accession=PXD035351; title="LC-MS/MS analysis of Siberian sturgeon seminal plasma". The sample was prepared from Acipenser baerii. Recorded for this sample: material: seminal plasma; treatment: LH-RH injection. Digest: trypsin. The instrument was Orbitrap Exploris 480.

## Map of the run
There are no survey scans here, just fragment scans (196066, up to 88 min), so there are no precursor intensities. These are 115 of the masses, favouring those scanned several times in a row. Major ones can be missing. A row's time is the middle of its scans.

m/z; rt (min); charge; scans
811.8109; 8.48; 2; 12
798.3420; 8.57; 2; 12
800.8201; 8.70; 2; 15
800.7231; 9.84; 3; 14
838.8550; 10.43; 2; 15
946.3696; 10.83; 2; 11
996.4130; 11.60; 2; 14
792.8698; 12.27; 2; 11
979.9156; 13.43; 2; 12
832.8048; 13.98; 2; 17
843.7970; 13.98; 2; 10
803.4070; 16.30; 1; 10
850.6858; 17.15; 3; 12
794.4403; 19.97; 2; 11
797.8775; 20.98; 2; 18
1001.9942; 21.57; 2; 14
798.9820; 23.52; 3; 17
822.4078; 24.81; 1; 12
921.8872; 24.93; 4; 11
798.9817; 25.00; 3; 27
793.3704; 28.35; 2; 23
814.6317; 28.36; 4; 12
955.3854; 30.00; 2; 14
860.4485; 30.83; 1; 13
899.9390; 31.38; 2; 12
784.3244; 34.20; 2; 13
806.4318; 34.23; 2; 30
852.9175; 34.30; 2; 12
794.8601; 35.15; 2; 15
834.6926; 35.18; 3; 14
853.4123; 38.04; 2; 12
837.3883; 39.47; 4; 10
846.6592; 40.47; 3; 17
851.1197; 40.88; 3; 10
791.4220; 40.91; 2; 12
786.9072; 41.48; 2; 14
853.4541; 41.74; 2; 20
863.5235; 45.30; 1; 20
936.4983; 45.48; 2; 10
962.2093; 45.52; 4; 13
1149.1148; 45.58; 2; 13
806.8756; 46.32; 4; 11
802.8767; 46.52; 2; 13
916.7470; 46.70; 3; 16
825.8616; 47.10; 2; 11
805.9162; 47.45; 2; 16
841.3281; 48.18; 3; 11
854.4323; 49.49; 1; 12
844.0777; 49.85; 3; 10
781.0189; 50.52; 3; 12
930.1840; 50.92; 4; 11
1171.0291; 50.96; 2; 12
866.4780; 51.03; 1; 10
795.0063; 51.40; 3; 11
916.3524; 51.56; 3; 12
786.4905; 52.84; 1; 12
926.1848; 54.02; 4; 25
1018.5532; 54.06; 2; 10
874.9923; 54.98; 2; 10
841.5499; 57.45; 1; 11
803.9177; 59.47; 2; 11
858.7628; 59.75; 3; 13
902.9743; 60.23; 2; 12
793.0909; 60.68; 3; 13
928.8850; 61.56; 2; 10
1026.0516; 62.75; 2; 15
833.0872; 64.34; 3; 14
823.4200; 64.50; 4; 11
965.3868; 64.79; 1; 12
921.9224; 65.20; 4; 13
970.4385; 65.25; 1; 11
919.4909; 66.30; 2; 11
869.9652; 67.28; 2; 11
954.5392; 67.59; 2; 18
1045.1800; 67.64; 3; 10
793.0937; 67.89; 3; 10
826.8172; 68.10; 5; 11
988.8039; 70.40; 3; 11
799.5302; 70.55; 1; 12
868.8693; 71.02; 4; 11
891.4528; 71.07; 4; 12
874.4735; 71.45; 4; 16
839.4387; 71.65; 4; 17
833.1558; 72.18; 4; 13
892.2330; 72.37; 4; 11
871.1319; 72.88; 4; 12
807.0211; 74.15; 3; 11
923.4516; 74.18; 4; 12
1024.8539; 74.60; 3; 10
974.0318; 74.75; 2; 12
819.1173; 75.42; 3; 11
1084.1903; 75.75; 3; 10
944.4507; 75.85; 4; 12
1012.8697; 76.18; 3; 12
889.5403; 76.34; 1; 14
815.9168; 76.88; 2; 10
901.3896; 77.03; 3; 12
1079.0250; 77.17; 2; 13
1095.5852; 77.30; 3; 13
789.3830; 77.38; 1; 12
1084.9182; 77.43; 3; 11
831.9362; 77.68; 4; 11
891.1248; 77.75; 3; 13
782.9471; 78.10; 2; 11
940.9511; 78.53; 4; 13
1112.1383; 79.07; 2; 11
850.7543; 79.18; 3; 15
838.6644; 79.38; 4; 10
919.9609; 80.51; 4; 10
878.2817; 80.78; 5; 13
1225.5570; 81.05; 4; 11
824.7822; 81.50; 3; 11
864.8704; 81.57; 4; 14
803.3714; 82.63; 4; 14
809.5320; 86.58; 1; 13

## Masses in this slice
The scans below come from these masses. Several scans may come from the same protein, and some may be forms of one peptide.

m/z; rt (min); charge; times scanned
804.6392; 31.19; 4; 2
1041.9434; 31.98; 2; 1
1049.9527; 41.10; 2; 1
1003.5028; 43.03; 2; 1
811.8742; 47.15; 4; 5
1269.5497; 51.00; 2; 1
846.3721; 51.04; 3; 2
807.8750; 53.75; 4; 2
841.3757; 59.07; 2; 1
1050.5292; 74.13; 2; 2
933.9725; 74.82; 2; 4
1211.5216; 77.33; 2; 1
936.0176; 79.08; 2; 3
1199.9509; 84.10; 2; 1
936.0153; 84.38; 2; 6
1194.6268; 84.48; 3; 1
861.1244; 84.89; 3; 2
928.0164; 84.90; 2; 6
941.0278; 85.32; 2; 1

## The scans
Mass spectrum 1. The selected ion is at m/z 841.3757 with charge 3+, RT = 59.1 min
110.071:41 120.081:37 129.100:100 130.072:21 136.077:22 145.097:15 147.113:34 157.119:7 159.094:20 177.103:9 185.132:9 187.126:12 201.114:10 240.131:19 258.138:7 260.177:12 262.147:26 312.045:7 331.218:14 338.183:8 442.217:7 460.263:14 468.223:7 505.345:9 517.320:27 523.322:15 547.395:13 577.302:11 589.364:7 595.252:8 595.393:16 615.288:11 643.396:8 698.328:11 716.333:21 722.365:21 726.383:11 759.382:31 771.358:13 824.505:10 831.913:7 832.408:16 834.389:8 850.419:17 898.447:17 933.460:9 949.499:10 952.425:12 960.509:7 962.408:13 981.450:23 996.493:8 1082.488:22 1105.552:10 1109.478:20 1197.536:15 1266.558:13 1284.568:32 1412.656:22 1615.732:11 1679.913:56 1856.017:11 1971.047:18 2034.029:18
Explained peaks: 147.113 is y(1)+ | 722.365 is y(6)+ | 850.419 is y(7)+ | 981.450 is y(8)+ | 1082.488 is y(9)+ | 1197.536 is y(10)+ | 1284.568 is y(11)+ | 1412.656 is y(12)+ | 771.358 is y(13)++ | 468.223 is b(5)+ | 615.288 is b(6)+ | 716.333 is b(7)+ | 832.408 is y(7)-H2O+ | 1266.558 is y(11)-H2O+ | 698.328 is b(7)-H2O+ | 145.097 is a(2)+ | 110.071 is Imm-H | 120.081 is Imm-F
Candidates:
1) TATGHFTC(mmts)LEKSDTMQC(mmts)IEAIK picked at isotope +3 (99%)
Source protein: Transferrin-like domain-containing protein (EOD39_7237, A0A662YXR3, Acipenser ruthenus)

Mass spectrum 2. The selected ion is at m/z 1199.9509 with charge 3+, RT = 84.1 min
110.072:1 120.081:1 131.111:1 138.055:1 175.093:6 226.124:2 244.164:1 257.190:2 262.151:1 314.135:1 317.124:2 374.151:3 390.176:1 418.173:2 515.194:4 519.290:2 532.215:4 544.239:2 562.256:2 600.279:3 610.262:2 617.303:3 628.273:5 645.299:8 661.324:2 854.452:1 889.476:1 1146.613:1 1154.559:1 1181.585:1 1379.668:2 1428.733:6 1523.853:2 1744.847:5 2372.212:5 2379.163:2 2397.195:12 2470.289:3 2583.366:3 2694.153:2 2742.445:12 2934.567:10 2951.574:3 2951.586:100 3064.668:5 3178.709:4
Explained peaks: 262.151 is y(2)+ | 519.290 is y(5)+ | 889.476 is y(8)+ | 1146.613 is y(10)+ | 1744.847 is y(15)+ | 1428.733 is y(26)++ | 418.173 is b(4)+ | 532.215 is b(5)+ | 645.299 is b(6)+ | 515.194 is b(5)-NH3+ | 628.273 is b(6)-NH3+ | 390.176 is a(4)+ | 617.303 is a(6)+
Candidates:
1) SAGW(ox)NIPIGTLVSEGILEWEGPEKEQIESAVSR (35%)
Source protein: a variant or close relative of Transferrin-like domain-containing protein (EOD39_7237, A0A662YXR3, Acipenser ruthenus), if the peptide is right

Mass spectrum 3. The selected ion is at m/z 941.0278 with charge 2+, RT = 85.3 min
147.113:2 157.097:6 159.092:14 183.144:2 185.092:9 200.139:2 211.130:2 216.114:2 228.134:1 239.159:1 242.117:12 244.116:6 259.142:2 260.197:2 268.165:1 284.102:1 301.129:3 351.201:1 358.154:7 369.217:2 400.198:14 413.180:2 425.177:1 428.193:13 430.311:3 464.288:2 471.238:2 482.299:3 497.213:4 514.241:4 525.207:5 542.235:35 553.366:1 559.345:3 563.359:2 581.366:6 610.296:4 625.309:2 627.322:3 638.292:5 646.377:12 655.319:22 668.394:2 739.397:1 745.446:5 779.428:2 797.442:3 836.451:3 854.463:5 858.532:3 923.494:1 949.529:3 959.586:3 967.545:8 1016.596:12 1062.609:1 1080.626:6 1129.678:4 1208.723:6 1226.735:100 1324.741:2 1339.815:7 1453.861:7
Explained peaks: 147.113 is y(1)+ | 260.197 is y(2)+ | 559.345 is y(5)+ | 646.377 is y(6)+ | 745.446 is y(7)+ | 858.532 is y(8)+ | 1016.596 is y(10)+ | 1129.678 is y(11)+ | 1226.735 is y(12)+ | 1339.815 is y(13)+ | 1453.861 is y(14)+ | 185.092 is b(2)+ | 242.117 is b(3)+ | 428.193 is b(4)+ | 542.235 is b(5)+ | 655.319 is b(6)+ | 1208.723 is y(12)-H2O+ | 525.207 is b(5)-NH3+ | 638.292 is b(6)-NH3+ | 157.097 is a(2)+ | 400.198 is a(4)+ | 514.241 is a(5)+ | 627.322 is a(6)+ | 200.139 is internal NI-CO | 228.134 is internal NI | 268.165 is internal PIG | 301.129 is internal WN | 471.238 is internal GWNI | 482.299 is internal PIGTL | 581.366 is internal PIGTLV | 159.092 is Imm-W
Candidates:
1) (+26)-SAGWNIPIGTLVSEGILK (90%)
Source protein: Transferrin-like domain-containing protein (EOD39_7237, A0A662YXR3, Acipenser ruthenus)

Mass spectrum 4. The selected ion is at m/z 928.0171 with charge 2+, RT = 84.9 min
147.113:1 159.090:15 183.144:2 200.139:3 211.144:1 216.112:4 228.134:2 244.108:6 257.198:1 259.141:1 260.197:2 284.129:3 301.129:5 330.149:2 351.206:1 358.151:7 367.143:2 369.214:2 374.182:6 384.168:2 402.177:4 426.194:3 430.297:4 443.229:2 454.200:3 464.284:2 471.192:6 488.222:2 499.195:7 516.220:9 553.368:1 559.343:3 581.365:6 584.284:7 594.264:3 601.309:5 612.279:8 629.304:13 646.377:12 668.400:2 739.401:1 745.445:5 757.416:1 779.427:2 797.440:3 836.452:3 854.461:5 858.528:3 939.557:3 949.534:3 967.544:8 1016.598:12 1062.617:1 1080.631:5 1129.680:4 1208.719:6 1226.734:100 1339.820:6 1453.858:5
Against scan 3, the neutral mass is about 26.02 Da lighter. Shared peaks include scan 3's y(6)+, y(7)+, y(8)+, y(10)+, y(11)+, y(12)+, y(13)+ and y(14)+. Moved by the same mass: that scan's b(4)+ to 402.177, b(5)+ to 516.220, b(6)+ to 629.304.
Explained peaks: 147.113 is y(1)+ | 260.197 is y(2)+ | 559.343 is y(5)+ | 646.377 is y(6)+ | 745.445 is y(7)+ | 858.528 is y(8)+ | 1016.598 is y(10)+ | 1129.680 is y(11)+ | 1226.734 is y(12)+ | 1339.820 is y(13)+ | 1453.858 is y(14)+ | 402.177 is b(4)+ | 516.220 is b(5)+ | 629.304 is b(6)+ | 1208.719 is y(12)-H2O+ | 384.168 is b(4)-H2O+ | 499.195 is b(5)-NH3+ | 612.279 is b(6)-NH3+ | 374.182 is a(4)+ | 488.222 is a(5)+ | 601.309 is a(6)+ | 200.139 is internal NI-CO | 211.144 is internal IP | 216.112 is internal GW-CO | 228.134 is internal NI | 244.108 is internal GW | 301.129 is internal WN | 358.151 is internal GWN | 369.214 is internal PIGT | 581.365 is internal PIGTLV | 159.090 is Imm-W
Candidates:
1) SAGWNIPIGTLVSEGILK (99%)
Source protein: Transferrin-like domain-containing protein (EOD39_7237, A0A662YXR3, Acipenser ruthenus)

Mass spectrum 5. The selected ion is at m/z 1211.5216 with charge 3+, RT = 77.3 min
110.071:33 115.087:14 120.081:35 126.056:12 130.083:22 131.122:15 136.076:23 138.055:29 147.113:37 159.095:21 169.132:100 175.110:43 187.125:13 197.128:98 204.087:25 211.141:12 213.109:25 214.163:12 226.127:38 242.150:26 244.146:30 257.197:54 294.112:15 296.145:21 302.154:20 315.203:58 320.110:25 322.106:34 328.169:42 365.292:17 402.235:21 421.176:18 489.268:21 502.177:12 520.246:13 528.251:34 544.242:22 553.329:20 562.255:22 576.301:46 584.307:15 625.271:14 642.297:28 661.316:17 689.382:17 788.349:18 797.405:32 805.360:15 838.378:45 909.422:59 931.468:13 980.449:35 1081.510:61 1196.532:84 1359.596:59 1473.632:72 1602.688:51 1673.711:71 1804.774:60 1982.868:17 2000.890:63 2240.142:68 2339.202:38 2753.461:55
Explained peaks: 147.113 is y(1)+ | 315.203 is y(3)+ | 402.235 is y(4)+ | 489.268 is y(5)+ | 576.301 is y(6)+ | 689.382 is y(7)+ | 838.378 is y(8)+ | 909.422 is y(9)+ | 980.449 is y(10)+ | 136.076 is Imm-Y
Candidates:
1) TMDGGYVYTAGKC(mmts)GLVPVMAENYDAAAC(mmts)LSSSPAK (90%)
Source protein: a variant or close relative of Transferrin-like domain-containing protein (EOD39_7237, A0A662YXR3, Acipenser ruthenus)

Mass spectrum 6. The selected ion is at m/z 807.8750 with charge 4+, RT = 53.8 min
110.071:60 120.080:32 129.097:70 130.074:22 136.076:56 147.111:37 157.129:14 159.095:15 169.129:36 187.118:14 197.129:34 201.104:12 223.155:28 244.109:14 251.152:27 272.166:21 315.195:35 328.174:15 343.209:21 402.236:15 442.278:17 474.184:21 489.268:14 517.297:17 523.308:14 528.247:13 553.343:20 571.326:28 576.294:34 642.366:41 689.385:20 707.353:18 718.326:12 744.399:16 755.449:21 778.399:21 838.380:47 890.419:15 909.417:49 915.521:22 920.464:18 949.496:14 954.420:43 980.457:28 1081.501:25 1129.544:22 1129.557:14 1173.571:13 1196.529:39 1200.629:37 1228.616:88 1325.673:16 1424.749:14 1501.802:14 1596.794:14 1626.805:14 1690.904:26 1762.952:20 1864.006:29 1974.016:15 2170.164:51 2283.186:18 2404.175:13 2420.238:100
Compared with scan 5, this peptide measures about 404.07 Da lighter. The peaks in common include that scan's y(1)+, y(4)+, y(5)+, y(6)+, y(7)+, y(8)+, y(9)+ and y(10)+.
Explained peaks: 147.111 is y(1)+ | 402.236 is y(4)+ | 489.268 is y(5)+ | 576.294 is y(6)+ | 689.385 is y(7)+ | 838.380 is y(8)+ | 909.417 is y(9)+ | 980.457 is y(10)+ | 136.076 is Imm-Y
Candidates:
1) GYVYTAGKC(mmts)GLVPVMAENYDAAAC(mmts)LSSSPAK (90%)
Source protein: a variant or close relative of Transferrin-like domain-containing protein (EOD39_7237, A0A662YXR3, Acipenser ruthenus)

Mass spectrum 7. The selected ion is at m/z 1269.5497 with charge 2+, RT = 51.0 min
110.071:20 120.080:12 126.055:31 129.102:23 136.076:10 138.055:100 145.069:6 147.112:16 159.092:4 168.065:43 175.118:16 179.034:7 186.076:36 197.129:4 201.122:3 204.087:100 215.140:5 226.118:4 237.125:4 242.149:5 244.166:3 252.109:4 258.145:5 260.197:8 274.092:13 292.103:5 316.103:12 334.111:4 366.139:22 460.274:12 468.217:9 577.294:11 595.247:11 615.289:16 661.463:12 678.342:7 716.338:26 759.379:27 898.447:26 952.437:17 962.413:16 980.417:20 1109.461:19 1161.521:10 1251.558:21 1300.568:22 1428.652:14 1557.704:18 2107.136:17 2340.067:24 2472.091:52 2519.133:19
Explained peaks: 147.112 is y(1)+ | 260.197 is y(2)+ | 460.274 is y(4)+ | 1300.568 is y(11)+ | 1428.652 is y(12)+ | 1557.704 is y(13)+ | 468.217 is b(5)+ | 615.289 is b(6)+ | 716.338 is b(7)+ | 129.102 is y(1)-H2O+ | 980.417 is y(8)-NH3+ | 110.071 is Imm-H | 120.080 is Imm-F
Candidates:
1) TATGHFTC(mmts)LEKSDTM(ox)QC(mmts)IEAIK picked at isotope +3 (90%)
Source protein: Transferrin-like domain-containing protein (EOD39_7237, A0A662YXR3, Acipenser ruthenus)

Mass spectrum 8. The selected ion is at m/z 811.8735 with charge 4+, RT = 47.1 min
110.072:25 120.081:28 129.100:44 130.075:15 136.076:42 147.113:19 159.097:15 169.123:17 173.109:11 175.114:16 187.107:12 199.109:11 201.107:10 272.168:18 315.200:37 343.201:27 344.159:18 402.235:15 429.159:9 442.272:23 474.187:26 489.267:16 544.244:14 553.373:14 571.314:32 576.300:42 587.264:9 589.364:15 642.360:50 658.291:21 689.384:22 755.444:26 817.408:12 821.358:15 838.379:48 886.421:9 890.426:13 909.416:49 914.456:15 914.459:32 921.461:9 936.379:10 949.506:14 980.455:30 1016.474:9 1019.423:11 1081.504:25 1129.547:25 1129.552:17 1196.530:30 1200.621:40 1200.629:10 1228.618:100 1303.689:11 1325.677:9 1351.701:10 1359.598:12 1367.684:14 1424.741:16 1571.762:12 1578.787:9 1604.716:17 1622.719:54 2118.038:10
Compared with scan 6, the neutral mass is about 15.99 Da heavier. Shared peaks include that scan's y(1)+, y(4)+, y(5)+, y(6)+, y(7)+, y(8)+, y(9)+ and y(10)+.
Explained peaks: 147.113 is y(1)+ | 315.200 is y(3)+ | 402.235 is y(4)+ | 489.267 is y(5)+ | 576.300 is y(6)+ | 689.384 is y(7)+ | 838.379 is y(8)+ | 909.416 is y(9)+ | 980.455 is y(10)+ | 821.358 is y(8)-NH3+ | 1622.719 is precursor++ | 544.244 is internal PVM(ox)AE | 658.291 is internal PVM(ox)AEN | 136.076 is Imm-Y
Candidates:
1) GYVYTAGKC(mmts)GLVPVM(ox)AENYDAAAC(mmts)LSSSPAK (80%)
2) GYVYTAGKC(mmts)GLVP(ox)VMAENYDAAAC(mmts)LSSSPAK (10%)
Source protein: a variant or close relative of Transferrin-like domain-containing protein (EOD39_7237, A0A662YXR3, Acipenser ruthenus)

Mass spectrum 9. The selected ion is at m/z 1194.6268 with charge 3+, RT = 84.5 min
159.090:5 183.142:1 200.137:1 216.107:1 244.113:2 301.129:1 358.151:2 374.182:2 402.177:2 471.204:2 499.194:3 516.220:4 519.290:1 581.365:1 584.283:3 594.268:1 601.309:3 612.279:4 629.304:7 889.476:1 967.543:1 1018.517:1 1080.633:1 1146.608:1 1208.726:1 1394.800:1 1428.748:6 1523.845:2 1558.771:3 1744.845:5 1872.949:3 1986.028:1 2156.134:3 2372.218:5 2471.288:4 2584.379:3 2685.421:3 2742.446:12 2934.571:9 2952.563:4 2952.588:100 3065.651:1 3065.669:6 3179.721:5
Explained peaks: 519.290 is y(5)+ | 889.476 is y(8)+ | 1018.517 is y(9)+ | 1146.608 is y(10)+ | 1558.771 is y(14)+ | 1744.845 is y(15)+ | 1872.949 is y(16)+ | 1986.028 is y(17)+ | 2156.134 is y(19)+ | 2372.218 is y(21)+ | 2471.288 is y(22)+ | 2584.379 is y(23)+ | 2685.421 is y(24)+ | 2742.446 is y(25)+ | 2952.563 is y(27)+ | 3065.651 is y(28)+ | 3179.721 is y(29)+ | 402.177 is b(4)+ | 516.220 is b(5)+ | 629.304 is b(6)+ | 2934.571 is y(27)-H2O+ | 499.194 is b(5)-NH3+ | 612.279 is b(6)-NH3+ | 374.182 is a(4)+ | 601.309 is a(6)+ | 358.151 is internal GWN | 581.365 is internal PIGTLV | 159.090 is Imm-W
Candidates:
1) SAGWNIPIGTLVSEGILKWEGPEKEQIESAVSR picked at isotope +1 (99%)
Source protein: Transferrin-like domain-containing protein (EOD39_7237, A0A662YXR3, Acipenser ruthenus)

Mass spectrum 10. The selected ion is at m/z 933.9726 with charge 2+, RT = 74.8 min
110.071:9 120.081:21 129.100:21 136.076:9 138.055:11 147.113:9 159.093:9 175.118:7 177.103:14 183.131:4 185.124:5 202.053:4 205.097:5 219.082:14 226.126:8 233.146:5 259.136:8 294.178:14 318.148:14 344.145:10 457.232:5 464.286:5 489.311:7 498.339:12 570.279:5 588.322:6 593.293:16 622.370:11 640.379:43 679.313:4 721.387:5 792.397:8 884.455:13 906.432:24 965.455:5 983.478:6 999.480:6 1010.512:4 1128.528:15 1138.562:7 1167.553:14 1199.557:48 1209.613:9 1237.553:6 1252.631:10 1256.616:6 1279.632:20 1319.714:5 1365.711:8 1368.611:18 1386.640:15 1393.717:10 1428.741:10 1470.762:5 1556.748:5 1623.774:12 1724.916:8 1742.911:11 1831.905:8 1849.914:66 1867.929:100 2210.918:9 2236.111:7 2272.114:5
Explained peaks: 147.113 is y(1)+ | 294.178 is y(2)+ | 593.293 is y(5)+ | 721.387 is y(6)+ | 884.455 is y(7)+ | 999.480 is y(8)+ | 1556.748 is b(14)-NH3+ | 120.081 is Imm-F | 136.076 is Imm-Y | 159.093 is Imm-W
Candidates:
1) GNIPTWAKDYKPSDFK (90%)
Source protein: a variant or close relative of Transferrin-like domain-containing protein (EOD39_7237, A0A662YXR3, Acipenser ruthenus)

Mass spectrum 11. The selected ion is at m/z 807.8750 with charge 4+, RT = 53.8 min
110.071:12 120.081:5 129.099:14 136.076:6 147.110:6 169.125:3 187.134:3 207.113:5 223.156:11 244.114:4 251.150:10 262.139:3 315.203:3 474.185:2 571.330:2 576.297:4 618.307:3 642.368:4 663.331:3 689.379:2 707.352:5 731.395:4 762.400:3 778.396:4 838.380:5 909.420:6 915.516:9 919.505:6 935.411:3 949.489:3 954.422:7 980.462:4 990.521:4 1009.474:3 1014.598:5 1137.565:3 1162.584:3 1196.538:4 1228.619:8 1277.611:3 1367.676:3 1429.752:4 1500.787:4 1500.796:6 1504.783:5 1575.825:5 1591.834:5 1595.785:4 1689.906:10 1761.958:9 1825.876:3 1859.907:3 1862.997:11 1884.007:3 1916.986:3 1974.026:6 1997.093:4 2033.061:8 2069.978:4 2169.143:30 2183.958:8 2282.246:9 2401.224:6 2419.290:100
Same precursor as scan 6 and at about the same time. Shared peaks include scan 6's y(6)+, y(7)+, y(8)+, y(9)+ and y(10)+.
Explained peaks: 315.203 is y(3)+ | 576.297 is y(6)+ | 689.379 is y(7)+ | 838.380 is y(8)+ | 909.420 is y(9)+ | 980.462 is y(10)+ | 136.076 is Imm-Y
Candidates:
1) GYVYTAGKC(mmts)GLVPVMAENYDAAAC(mmts)LSSSPAK (60%)
Source protein: a variant or close relative of Transferrin-like domain-containing protein (EOD39_7237, A0A662YXR3, Acipenser ruthenus), if the peptide is right

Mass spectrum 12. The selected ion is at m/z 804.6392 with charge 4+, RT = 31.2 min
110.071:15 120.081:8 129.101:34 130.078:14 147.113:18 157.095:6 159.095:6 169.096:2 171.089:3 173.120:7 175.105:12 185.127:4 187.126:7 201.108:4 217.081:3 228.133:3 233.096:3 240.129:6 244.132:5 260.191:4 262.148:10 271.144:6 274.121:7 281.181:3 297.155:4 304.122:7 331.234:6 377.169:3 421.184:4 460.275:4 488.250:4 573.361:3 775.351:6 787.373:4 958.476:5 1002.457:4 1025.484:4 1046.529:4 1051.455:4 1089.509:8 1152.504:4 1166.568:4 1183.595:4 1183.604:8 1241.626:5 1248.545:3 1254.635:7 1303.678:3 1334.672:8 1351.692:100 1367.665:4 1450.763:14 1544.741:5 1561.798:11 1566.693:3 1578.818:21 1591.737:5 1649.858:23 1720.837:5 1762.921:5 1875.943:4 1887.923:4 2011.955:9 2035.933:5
Explained peaks: 262.148 is y(2)+ | 488.250 is y(4)+ | 1046.529 is y(9)+ | 1183.604 is y(10)+ | 1254.635 is y(11)+ | 1351.692 is y(12)+ | 1450.763 is y(13)+ | 1578.818 is y(14)+ | 1649.858 is y(15)+ | 1762.921 is y(16)+ | 217.081 is b(2)+ | 958.476 is y(8)-NH3+ | 1166.568 is y(10)-NH3+ | 1334.672 is y(12)-NH3+ | 1561.798 is y(14)-NH3+ | 169.096 is internal AP | 185.127 is internal LA | 228.133 is internal NL | 233.096 is internal MT | 110.071 is Imm-H
Candidates:
1) TDTAPPSDYKNC(mmts)NLAQVPAHAVMTRPESR (90%)
Source protein: a variant or close relative of Transferrin-like domain-containing protein (EOD39_7237, A0A662YXR3, Acipenser ruthenus)

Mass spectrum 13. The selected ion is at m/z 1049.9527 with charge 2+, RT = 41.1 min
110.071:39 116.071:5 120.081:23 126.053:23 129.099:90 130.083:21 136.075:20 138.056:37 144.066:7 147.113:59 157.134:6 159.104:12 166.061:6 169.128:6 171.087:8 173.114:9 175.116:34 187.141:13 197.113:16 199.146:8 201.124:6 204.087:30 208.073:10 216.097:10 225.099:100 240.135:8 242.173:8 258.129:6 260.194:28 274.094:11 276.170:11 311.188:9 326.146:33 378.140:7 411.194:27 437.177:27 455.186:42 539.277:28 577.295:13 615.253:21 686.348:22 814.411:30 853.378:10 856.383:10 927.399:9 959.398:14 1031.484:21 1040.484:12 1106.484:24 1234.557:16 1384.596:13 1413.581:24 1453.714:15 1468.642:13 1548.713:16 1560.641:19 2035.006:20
Explained peaks: 147.113 is y(1)+ | 260.194 is y(2)+ | 411.194 is y(3)+ | 539.277 is y(4)+ | 686.348 is y(5)+ | 814.411 is y(7)+ | 1384.596 is y(11)+ | 225.099 is b(2)+ | 326.146 is b(3)+ | 455.186 is b(4)+ | 1413.581 is b(12)+ | 1560.641 is b(13)+ | 437.177 is b(4)-H2O+ | 276.170 is internal FK | 110.071 is Imm-H | 120.081 is Imm-F | 136.075 is Imm-Y
Candidates:
1) SHTEPYYDYEGAFKC(triox)LK (85%)
Source protein: a variant or close relative of Transferrin-like domain-containing protein (EOD39_7237, A0A662YXR3, Acipenser ruthenus)

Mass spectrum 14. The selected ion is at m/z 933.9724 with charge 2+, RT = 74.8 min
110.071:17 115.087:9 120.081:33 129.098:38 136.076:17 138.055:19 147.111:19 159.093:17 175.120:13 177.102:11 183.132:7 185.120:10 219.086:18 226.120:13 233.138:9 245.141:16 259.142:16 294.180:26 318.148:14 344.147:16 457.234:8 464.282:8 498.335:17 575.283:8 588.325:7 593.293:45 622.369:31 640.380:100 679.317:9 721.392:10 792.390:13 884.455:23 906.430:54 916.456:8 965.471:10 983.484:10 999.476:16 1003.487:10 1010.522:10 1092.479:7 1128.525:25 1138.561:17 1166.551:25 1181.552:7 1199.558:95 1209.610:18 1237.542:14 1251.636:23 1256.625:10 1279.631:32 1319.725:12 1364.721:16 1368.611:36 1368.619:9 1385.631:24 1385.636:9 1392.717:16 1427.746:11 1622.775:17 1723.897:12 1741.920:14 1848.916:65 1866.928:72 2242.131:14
Same precursor as scan 10 and at about the same time. Recurring here: scan 10's y(1)+, y(2)+, y(5)+, y(6)+, y(7)+ and y(8)+.
Explained peaks: 147.111 is y(1)+ | 294.180 is y(2)+ | 593.293 is y(5)+ | 721.392 is y(6)+ | 884.455 is y(7)+ | 999.476 is y(8)+ | 983.484 is b(9)+ | 575.283 is y(5)-H2O+ | 965.471 is b(9)-H2O+ | 1128.525 is b(10)-H2O+ | 1256.625 is b(11)-H2O+ | 1866.928 is precursor+ | 120.081 is Imm-F | 136.076 is Imm-Y | 159.093 is Imm-W
Candidates:
1) GNIPTWAKDYKPSDFK (85%)
Source protein: a variant or close relative of Transferrin-like domain-containing protein (EOD39_7237, A0A662YXR3, Acipenser ruthenus)

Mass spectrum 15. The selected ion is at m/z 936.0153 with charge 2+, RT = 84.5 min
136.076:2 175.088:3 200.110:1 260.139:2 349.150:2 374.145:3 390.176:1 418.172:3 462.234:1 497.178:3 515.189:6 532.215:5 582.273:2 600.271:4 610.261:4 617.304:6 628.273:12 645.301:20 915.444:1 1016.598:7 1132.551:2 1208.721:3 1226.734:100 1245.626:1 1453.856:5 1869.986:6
Explained peaks: 1016.598 is y(10)+ | 1226.734 is y(12)+ | 1453.856 is y(14)+ | 418.172 is b(4)+ | 532.215 is b(5)+ | 645.301 is b(6)+ | 1208.721 is y(12)-H2O+ | 515.189 is b(5)-NH3+ | 628.273 is b(6)-NH3+ | 390.176 is a(4)+ | 617.304 is a(6)+ | 374.145 is internal GW(ox)N
Candidates:
1) SAGW(ox)NIPIGTLVSEGILK (35%)
Source protein: Transferrin-like domain-containing protein (EOD39_7237, A0A662YXR3, Acipenser ruthenus), if the peptide is right

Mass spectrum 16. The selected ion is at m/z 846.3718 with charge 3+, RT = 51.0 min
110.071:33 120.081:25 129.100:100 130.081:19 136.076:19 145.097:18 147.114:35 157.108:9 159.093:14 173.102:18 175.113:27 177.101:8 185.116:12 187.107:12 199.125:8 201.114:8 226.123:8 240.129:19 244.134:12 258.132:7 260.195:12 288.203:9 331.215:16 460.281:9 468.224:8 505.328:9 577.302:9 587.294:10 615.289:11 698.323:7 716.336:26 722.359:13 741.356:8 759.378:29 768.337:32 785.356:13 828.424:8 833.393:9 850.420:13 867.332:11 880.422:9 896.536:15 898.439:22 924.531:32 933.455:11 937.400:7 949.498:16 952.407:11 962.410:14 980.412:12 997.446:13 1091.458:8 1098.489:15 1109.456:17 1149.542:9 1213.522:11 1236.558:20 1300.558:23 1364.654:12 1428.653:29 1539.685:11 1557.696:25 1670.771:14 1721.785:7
Explained peaks: 147.114 is y(1)+ | 260.195 is y(2)+ | 460.281 is y(4)+ | 722.359 is y(6)+ | 850.420 is y(7)+ | 997.446 is y(8)+ | 1098.489 is y(9)+ | 1213.522 is y(10)+ | 1300.558 is y(11)+ | 1428.653 is y(12)+ | 1557.696 is y(13)+ | 1670.771 is y(14)+ | 468.224 is b(5)+ | 615.289 is b(6)+ | 716.336 is b(7)+ | 867.332 is b(8)+ | 980.412 is b(9)+ | 1109.456 is b(10)+ | 833.393 is y(7)-NH3+ | 933.455 is y(8)-CH4SO+ | 1236.558 is y(11)-CH4SO+ | 1364.654 is y(12)-CH4SO+ | 1539.685 is y(13)-H2O+ | 698.323 is b(7)-H2O+ | 962.410 is b(9)-H2O+ | 1091.458 is b(10)-H2O+ | 145.097 is a(2)+ | 587.294 is a(6)+ | 110.071 is Imm-H | 120.081 is Imm-F
Candidates:
1) TATGHFTC(triox)LEKSDTM(ox)QC(mmts)IEAIK (90%)
Source protein: Transferrin-like domain-containing protein (EOD39_7237, A0A662YXR3, Acipenser ruthenus)

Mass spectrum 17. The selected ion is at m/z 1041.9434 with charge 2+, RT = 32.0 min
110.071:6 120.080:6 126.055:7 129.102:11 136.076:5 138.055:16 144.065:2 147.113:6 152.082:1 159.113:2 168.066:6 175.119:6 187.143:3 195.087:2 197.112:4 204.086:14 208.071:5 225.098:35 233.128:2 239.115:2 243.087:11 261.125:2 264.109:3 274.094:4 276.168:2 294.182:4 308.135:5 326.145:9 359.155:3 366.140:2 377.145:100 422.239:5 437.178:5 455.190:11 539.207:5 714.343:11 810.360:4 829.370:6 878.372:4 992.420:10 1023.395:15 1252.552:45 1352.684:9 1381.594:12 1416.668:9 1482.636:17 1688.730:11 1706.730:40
Explained peaks: 147.113 is y(1)+ | 294.182 is y(2)+ | 422.239 is y(4)+ | 714.343 is y(6)+ | 829.370 is y(7)+ | 1252.552 is y(10)+ | 1381.594 is y(11)+ | 1482.636 is y(12)+ | 810.360 is y(13)++ | 1706.730 is y(14)+ | 377.145 is b(3)+ | 129.102 is y(1)-H2O+ | 276.168 is y(2)-H2O+ | 1688.730 is y(14)-H2O+ | 225.098 is internal SH | 233.128 is internal PY-CO | 239.115 is internal HT | 261.125 is internal PY | 308.135 is internal SHT-H2O | 326.145 is internal SHT | 455.190 is internal SHTE | 110.071 is Imm-H | 120.080 is Imm-F | 136.076 is Imm-Y
Candidates:
1) C(mmts)ARSHTEPYYDYEGAFK (99%)
Source protein: a variant or close relative of Transferrin-like domain-containing protein (EOD39_7237, A0A662YXR3, Acipenser ruthenus)

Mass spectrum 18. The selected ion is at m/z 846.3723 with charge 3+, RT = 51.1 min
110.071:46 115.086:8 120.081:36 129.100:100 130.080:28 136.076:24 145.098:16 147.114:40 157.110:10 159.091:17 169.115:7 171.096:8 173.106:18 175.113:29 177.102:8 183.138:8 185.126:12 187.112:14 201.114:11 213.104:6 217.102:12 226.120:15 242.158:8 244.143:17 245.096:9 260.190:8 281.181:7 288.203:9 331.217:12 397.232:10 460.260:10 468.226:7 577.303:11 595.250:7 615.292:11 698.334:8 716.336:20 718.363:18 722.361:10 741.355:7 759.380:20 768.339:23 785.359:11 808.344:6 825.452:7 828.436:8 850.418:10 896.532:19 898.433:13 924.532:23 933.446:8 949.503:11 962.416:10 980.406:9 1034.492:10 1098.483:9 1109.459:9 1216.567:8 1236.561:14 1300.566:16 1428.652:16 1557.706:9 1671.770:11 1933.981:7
Explained peaks: 147.114 is y(1)+ | 722.361 is y(6)+ | 850.418 is y(7)+ | 1300.566 is y(11)+ | 1428.652 is y(12)+ | 1557.706 is y(13)+ | 468.226 is b(5)+ | 615.292 is b(6)+ | 716.336 is b(7)+ | 1236.561 is y(11)-CH4SO+ | 698.334 is b(7)-H2O+ | 145.098 is a(2)+ | 110.071 is Imm-H | 120.081 is Imm-F
Candidates:
1) TATGHFTC(mmts)LEKSDTM(ox)QC(mmts)IEAIK picked at isotope +2 (90%)
Source protein: Transferrin-like domain-containing protein (EOD39_7237, A0A662YXR3, Acipenser ruthenus)

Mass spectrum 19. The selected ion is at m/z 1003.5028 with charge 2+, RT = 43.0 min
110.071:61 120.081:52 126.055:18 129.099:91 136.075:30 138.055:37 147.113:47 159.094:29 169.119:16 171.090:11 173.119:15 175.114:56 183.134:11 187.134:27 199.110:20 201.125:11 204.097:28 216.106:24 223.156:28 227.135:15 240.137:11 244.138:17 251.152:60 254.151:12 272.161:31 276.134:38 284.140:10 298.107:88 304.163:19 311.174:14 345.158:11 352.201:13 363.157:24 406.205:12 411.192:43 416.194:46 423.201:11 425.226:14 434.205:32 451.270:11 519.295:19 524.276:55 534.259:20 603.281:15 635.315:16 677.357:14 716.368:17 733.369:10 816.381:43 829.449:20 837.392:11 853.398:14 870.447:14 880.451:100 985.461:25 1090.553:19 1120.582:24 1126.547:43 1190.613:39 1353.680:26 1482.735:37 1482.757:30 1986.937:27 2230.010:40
Explained peaks: 147.113 is y(1)+ | 298.107 is y(2)+ | 411.192 is y(3)+ | 524.276 is y(4)+ | 816.381 is y(6)+ | 1126.547 is y(9)+ | 251.152 is b(2)+ | 352.201 is b(3)+ | 451.270 is b(4)+ | 880.451 is b(8)+ | 1190.613 is b(11)+ | 1353.680 is b(12)+ | 677.357 is b(12)++ | 1482.735 is b(13)+ | 635.315 is y(5)-H2O+ | 223.156 is a(2)+ | 201.125 is internal TV | 311.174 is internal PNV | 603.281 is internal PNVYE | 110.071 is Imm-H | 136.075 is Imm-Y
Candidates:
1) HLTVKDADPNVYELLC(triox)K (90%)
Source protein: a variant or close relative of Transferrin-like domain-containing protein (EOD39_7237, A0A662YXR3, Acipenser ruthenus)

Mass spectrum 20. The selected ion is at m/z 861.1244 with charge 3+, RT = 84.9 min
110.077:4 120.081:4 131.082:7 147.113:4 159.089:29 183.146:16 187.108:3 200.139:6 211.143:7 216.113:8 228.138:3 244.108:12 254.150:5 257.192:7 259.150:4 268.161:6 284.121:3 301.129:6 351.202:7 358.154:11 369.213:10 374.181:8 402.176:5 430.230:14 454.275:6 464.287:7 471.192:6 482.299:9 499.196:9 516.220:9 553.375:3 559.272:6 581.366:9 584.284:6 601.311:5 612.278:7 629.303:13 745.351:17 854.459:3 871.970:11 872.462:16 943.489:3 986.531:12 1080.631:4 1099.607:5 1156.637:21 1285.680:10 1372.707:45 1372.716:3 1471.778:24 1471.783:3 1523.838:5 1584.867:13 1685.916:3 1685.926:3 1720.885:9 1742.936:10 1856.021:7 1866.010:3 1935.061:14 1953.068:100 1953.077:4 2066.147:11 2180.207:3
Relative to scan 4, the neutral mass is about 726.33 Da heavier. Recurring here: that scan's b(4)+, b(5)+, b(6)+ and y(1)+. Moved by the same mass: scan 4's y(2)+ to 986.531 (y(8)+ here), y(5)+ to 1285.680 (y(11)+ here), y(6)+ to 1372.707 (y(12)+ here), y(7)+ to 1471.778 (y(13)+ here), y(8)+ to 1584.867 (y(14)+ here).
Explained peaks: 147.113 is y(1)+ | 187.108 is y(3)++ | 430.230 is y(4)+ | 559.272 is y(5)+ | 745.351 is y(6)+ | 986.531 is y(8)+ | 1099.607 is y(9)+ | 1156.637 is y(10)+ | 1285.680 is y(11)+ | 1372.707 is y(12)+ | 1471.778 is y(13)+ | 1584.867 is y(14)+ | 1685.916 is y(15)+ | 1742.936 is y(16)+ | 871.970 is y(16)++ | 1856.021 is y(17)+ | 1953.068 is y(18)+ | 2066.147 is y(19)+ | 2180.207 is y(20)+ | 402.176 is b(4)+ | 516.220 is b(5)+ | 629.303 is b(6)+ | 1935.061 is y(18)-H2O+ | 499.196 is b(5)-NH3+ | 612.278 is b(6)-NH3+ | 131.082 is a(2)+ | 374.181 is a(4)+ | 601.311 is a(6)+ | 211.143 is internal IP | 216.113 is internal GW-CO | 244.108 is internal GW | 301.129 is internal WN | 358.154 is internal GWN | 369.213 is internal PIGT | 482.299 is internal PIGTL | 581.366 is internal PIGTLV | 159.089 is Imm-W
Candidates:
1) SAGWNIPIGTLVSEGILKWEGPEK (99%)
Source protein: Transferrin-like domain-containing protein (EOD39_7237, A0A662YXR3, Acipenser ruthenus)

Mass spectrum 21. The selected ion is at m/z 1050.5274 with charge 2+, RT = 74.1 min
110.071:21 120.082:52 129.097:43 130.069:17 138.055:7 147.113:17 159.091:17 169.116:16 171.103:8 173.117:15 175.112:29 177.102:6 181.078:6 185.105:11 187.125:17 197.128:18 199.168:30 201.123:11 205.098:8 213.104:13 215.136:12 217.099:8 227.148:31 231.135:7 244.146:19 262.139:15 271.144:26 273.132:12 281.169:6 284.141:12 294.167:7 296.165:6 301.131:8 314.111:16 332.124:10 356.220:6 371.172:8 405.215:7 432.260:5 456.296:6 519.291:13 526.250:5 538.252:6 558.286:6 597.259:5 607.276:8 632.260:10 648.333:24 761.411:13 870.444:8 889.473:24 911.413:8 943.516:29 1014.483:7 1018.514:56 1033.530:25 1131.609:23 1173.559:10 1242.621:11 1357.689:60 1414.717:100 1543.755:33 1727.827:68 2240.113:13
Explained peaks: 432.260 is y(4)+ | 519.291 is y(5)+ | 648.333 is y(6)+ | 761.411 is y(7)+ | 889.473 is y(8)+ | 1018.514 is y(9)+ | 356.220 is b(3)+ | 870.444 is b(15)++ | 1727.827 is y(15)-NH3+ | 159.091 is Imm-W
Candidates:
1) ILEWEGPEKEQIESAVSR (90%)
Source protein: a variant or close relative of Transferrin-like domain-containing protein (EOD39_7237, A0A662YXR3, Acipenser ruthenus)

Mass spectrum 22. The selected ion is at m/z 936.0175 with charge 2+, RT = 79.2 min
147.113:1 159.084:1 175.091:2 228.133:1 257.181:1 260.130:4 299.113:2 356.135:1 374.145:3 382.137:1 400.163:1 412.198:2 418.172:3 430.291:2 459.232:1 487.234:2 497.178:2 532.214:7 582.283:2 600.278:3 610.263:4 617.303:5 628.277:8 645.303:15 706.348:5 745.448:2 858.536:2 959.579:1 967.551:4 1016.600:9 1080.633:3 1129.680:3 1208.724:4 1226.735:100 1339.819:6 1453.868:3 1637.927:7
Against scan 4, this peptide measures about 16.00 Da heavier. The peaks in common include that scan's y(1)+, y(7)+, y(8)+, y(10)+, y(11)+, y(12)+, y(13)+ and y(14)+. Shifted by that mass: scan 4's b(4)+ to 418.172, b(5)+ to 532.214, b(6)+ to 645.303.
Explained peaks: 147.113 is y(1)+ | 745.448 is y(7)+ | 858.536 is y(8)+ | 959.579 is y(9)+ | 1016.600 is y(10)+ | 1129.680 is y(11)+ | 1226.735 is y(12)+ | 1339.819 is y(13)+ | 1453.868 is y(14)+ | 418.172 is b(4)+ | 532.214 is b(5)+ | 645.303 is b(6)+ | 1208.724 is y(12)-H2O+ | 1637.927 is y(15)-H2O+ | 400.163 is b(4)-H2O+ | 628.277 is b(6)-NH3+ | 617.303 is a(6)+ | 228.133 is internal NI | 374.145 is internal GW(ox)N | 487.234 is internal GW(ox)NI
Candidates:
1) SAGW(ox)NIPIGTLVSEGILK (70%)
Source protein: Transferrin-like domain-containing protein (EOD39_7237, A0A662YXR3, Acipenser ruthenus), if the peptide is right

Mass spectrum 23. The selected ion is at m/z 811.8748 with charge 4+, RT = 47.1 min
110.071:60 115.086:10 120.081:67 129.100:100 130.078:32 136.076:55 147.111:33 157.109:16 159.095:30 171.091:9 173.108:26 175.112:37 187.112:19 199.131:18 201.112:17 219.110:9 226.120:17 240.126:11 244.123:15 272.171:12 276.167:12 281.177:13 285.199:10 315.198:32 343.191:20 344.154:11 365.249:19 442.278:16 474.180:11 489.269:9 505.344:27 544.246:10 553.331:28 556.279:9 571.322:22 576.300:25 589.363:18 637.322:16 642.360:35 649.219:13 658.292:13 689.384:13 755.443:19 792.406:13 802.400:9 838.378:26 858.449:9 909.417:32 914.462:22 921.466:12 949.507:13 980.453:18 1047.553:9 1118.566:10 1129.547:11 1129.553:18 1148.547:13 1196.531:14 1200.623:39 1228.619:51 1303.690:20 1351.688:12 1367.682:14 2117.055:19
Relative to scan 6, the neutral mass is about 16.00 Da heavier. Recurring here: scan 6's y(1)+, y(5)+, y(6)+, y(7)+, y(8)+, y(9)+ and y(10)+.
Explained peaks: 147.111 is y(1)+ | 315.198 is y(3)+ | 489.269 is y(5)+ | 576.300 is y(6)+ | 689.384 is y(7)+ | 838.378 is y(8)+ | 909.417 is y(9)+ | 980.453 is y(10)+ | 136.076 is Imm-Y
Candidates:
1) GYVYTAGKC(mmts)GLVPVM(ox)AENYDAAAC(mmts)LSSSPAK (80%)
2) GYVYTAGKC(mmts)GLVP(ox)VMAENYDAAAC(mmts)LSSSPAK (10%)
Source protein: a variant or close relative of Transferrin-like domain-containing protein (EOD39_7237, A0A662YXR3, Acipenser ruthenus)

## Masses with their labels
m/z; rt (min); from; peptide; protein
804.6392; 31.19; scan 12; TDTAPPSDYKNC(mmts)NLAQVPAHAVMTRPESR; a variant or close relative of Transferrin-like domain-containing protein (A0A662YXR3)
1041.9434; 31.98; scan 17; C(mmts)ARSHTEPYYDYEGAFK; a variant or close relative of Transferrin-like domain-containing protein (A0A662YXR3)
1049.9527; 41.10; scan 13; SHTEPYYDYEGAFKC(triox)LK; a variant or close relative of Transferrin-like domain-containing protein (A0A662YXR3)
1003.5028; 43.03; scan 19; HLTVKDADPNVYELLC(triox)K; a variant or close relative of Transferrin-like domain-containing protein (A0A662YXR3)
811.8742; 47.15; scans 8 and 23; GYVYTAGKC(mmts)GLVPVM(ox)AENYDAAAC(mmts)LSSSPAK (site uncertain); a variant or close relative of Transferrin-like domain-containing protein (A0A662YXR3)
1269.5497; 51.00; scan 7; TATGHFTC(mmts)LEKSDTM(ox)QC(mmts)IEAIK picked at isotope +3; Transferrin-like domain-containing protein (A0A662YXR3)
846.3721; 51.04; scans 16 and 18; TATGHFTC(mmts)LEKSDTM(ox)QC(mmts)IEAIK picked at isotope +2; Transferrin-like domain-containing protein (A0A662YXR3)
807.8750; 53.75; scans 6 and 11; GYVYTAGKC(mmts)GLVPVMAENYDAAAC(mmts)LSSSPAK; a variant or close relative of Transferrin-like domain-containing protein (A0A662YXR3)
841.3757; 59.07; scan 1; TATGHFTC(mmts)LEKSDTMQC(mmts)IEAIK picked at isotope +3; Transferrin-like domain-containing protein (A0A662YXR3)
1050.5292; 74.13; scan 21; ILEWEGPEKEQIESAVSR; a variant or close relative of Transferrin-like domain-containing protein (A0A662YXR3)
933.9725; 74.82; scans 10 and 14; GNIPTWAKDYKPSDFK; a variant or close relative of Transferrin-like domain-containing protein (A0A662YXR3)
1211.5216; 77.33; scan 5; TMDGGYVYTAGKC(mmts)GLVPVMAENYDAAAC(mmts)LSSSPAK; a variant or close relative of Transferrin-like domain-containing protein (A0A662YXR3)
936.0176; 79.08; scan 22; SAGW(ox)NIPIGTLVSEGILK (uncertain); Transferrin-like domain-containing protein (A0A662YXR3), if the peptide is right
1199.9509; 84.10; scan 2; SAGW(ox)NIPIGTLVSEGILEWEGPEKEQIESAVSR (only a guess); a variant or close relative of Transferrin-like domain-containing protein (A0A662YXR3), if the peptide is right
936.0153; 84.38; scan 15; SAGW(ox)NIPIGTLVSEGILK (only a guess); Transferrin-like domain-containing protein (A0A662YXR3), if the peptide is right
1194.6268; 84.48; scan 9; SAGWNIPIGTLVSEGILKWEGPEKEQIESAVSR picked at isotope +1; Transferrin-like domain-containing protein (A0A662YXR3)
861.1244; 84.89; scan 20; SAGWNIPIGTLVSEGILKWEGPEK; Transferrin-like domain-containing protein (A0A662YXR3)
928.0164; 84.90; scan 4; SAGWNIPIGTLVSEGILK; Transferrin-like domain-containing protein (A0A662YXR3)
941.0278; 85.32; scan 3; (+26)-SAGWNIPIGTLVSEGILK; Transferrin-like domain-containing protein (A0A662YXR3)

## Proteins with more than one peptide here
- Scans 1, 3, 4, 5, 6, 7, 8, 9, 10, 12, 13, 14, 16, 17, 18, 19, 20, 21 and 23: 12 peptides of Transferrin-like domain-containing protein (EOD39_7237, A0A662YXR3, Acipenser ruthenus) or of its close relatives. Scans 2, 11, 15 and 22 may belong here too.